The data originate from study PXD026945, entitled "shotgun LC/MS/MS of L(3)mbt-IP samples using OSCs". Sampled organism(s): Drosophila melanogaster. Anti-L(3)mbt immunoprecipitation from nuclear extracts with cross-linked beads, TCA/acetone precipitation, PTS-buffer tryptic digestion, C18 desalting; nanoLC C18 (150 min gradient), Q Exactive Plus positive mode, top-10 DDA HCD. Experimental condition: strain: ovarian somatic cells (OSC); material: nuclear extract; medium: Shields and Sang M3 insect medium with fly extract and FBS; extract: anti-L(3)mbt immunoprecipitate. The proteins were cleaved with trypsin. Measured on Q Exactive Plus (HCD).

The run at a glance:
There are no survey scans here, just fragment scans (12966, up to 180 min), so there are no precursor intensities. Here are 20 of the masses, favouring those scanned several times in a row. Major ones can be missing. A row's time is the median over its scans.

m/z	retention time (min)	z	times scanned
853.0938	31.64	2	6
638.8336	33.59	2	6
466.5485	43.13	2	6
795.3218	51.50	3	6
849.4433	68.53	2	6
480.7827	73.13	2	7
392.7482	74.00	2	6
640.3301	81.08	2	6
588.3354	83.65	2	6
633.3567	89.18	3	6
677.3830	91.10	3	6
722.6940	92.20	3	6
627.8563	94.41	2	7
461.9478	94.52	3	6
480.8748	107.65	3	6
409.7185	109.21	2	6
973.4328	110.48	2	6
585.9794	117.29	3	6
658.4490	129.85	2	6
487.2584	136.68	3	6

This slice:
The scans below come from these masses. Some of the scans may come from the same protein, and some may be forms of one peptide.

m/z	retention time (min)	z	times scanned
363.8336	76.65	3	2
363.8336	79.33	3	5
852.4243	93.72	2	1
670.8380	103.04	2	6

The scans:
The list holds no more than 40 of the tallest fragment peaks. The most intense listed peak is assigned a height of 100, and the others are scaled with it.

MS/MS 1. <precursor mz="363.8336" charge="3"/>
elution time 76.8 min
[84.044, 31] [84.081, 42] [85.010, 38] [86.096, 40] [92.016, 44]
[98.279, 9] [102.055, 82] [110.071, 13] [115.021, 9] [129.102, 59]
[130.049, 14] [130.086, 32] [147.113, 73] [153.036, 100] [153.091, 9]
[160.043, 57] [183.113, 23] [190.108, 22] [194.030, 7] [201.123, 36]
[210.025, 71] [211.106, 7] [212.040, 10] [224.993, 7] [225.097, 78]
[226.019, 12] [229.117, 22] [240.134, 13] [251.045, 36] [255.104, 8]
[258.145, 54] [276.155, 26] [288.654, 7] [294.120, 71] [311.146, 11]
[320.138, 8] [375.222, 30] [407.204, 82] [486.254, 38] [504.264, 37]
Likeliest peptide: TSM(ox)TTTTSSR at M+1
Reliability: 55%
Other contenders: TVEEEEPEK, 15%; something unlisted, 30%
The fragments do not clearly separate these candidates.
Fragment matches for the leading candidate: none

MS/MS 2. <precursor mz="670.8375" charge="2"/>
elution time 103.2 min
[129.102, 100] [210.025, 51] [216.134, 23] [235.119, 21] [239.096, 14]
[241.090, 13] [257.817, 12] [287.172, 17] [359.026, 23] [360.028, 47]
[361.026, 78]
Likeliest peptide: KNTFDM(ox)GELLR at M+1
Reliability: 50%
Other contenders: something unlisted, 50%
Fragment matches: none

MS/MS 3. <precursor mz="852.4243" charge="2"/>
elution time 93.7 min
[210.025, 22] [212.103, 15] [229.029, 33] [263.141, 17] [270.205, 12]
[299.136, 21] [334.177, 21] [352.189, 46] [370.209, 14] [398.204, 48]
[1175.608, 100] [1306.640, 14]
Likeliest peptide: SPNVMPLLTSSEIC(cam)R
Reliability: 60%
Other contenders: something unlisted, 40%
Fragment matches: 212.103 PN internal, 299.136 b3, 370.209 a4, 398.204 b4, 1175.608 y10, 1306.640 y11

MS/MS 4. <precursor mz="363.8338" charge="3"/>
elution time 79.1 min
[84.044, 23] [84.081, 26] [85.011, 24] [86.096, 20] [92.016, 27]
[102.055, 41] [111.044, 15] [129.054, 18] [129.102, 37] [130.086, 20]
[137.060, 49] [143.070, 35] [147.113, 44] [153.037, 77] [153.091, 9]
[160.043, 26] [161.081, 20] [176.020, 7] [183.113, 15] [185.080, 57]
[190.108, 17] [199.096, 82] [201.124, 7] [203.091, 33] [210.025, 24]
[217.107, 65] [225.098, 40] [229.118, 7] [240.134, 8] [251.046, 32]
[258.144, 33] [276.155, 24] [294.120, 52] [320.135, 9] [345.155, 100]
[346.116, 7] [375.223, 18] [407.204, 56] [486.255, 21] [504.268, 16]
Likeliest peptide: TSM(ox)TTTTSSR at M+1
Reliability: 50%
Other contenders: TVEEEEPEK, 20%; something unlisted, 30%
The fragments do not clearly separate these candidates.
Fragment matches for the leading candidate: 217.107 y4-NH3^2

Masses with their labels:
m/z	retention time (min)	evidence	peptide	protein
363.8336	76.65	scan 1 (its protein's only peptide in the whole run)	TSM(ox)TTTTSSR at M+1 (uncertain)	Uncharacterized protein, isoform T (M9PDW8), if the peptide is right (rests on one peptide)
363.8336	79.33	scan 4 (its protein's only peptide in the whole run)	TSM(ox)TTTTSSR at M+1 (uncertain)	Uncharacterized protein, isoform T (M9PDW8), if the peptide is right (rests on one peptide)
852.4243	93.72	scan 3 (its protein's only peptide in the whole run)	SPNVMPLLTSSEIC(cam)R (uncertain)	Atac3, if the peptide is right (rests on one peptide)
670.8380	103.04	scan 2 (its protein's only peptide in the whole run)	KNTFDM(ox)GELLR at M+1 (only a guess)	GH09976p (Q9VTJ5), if the peptide is right (rests on one peptide)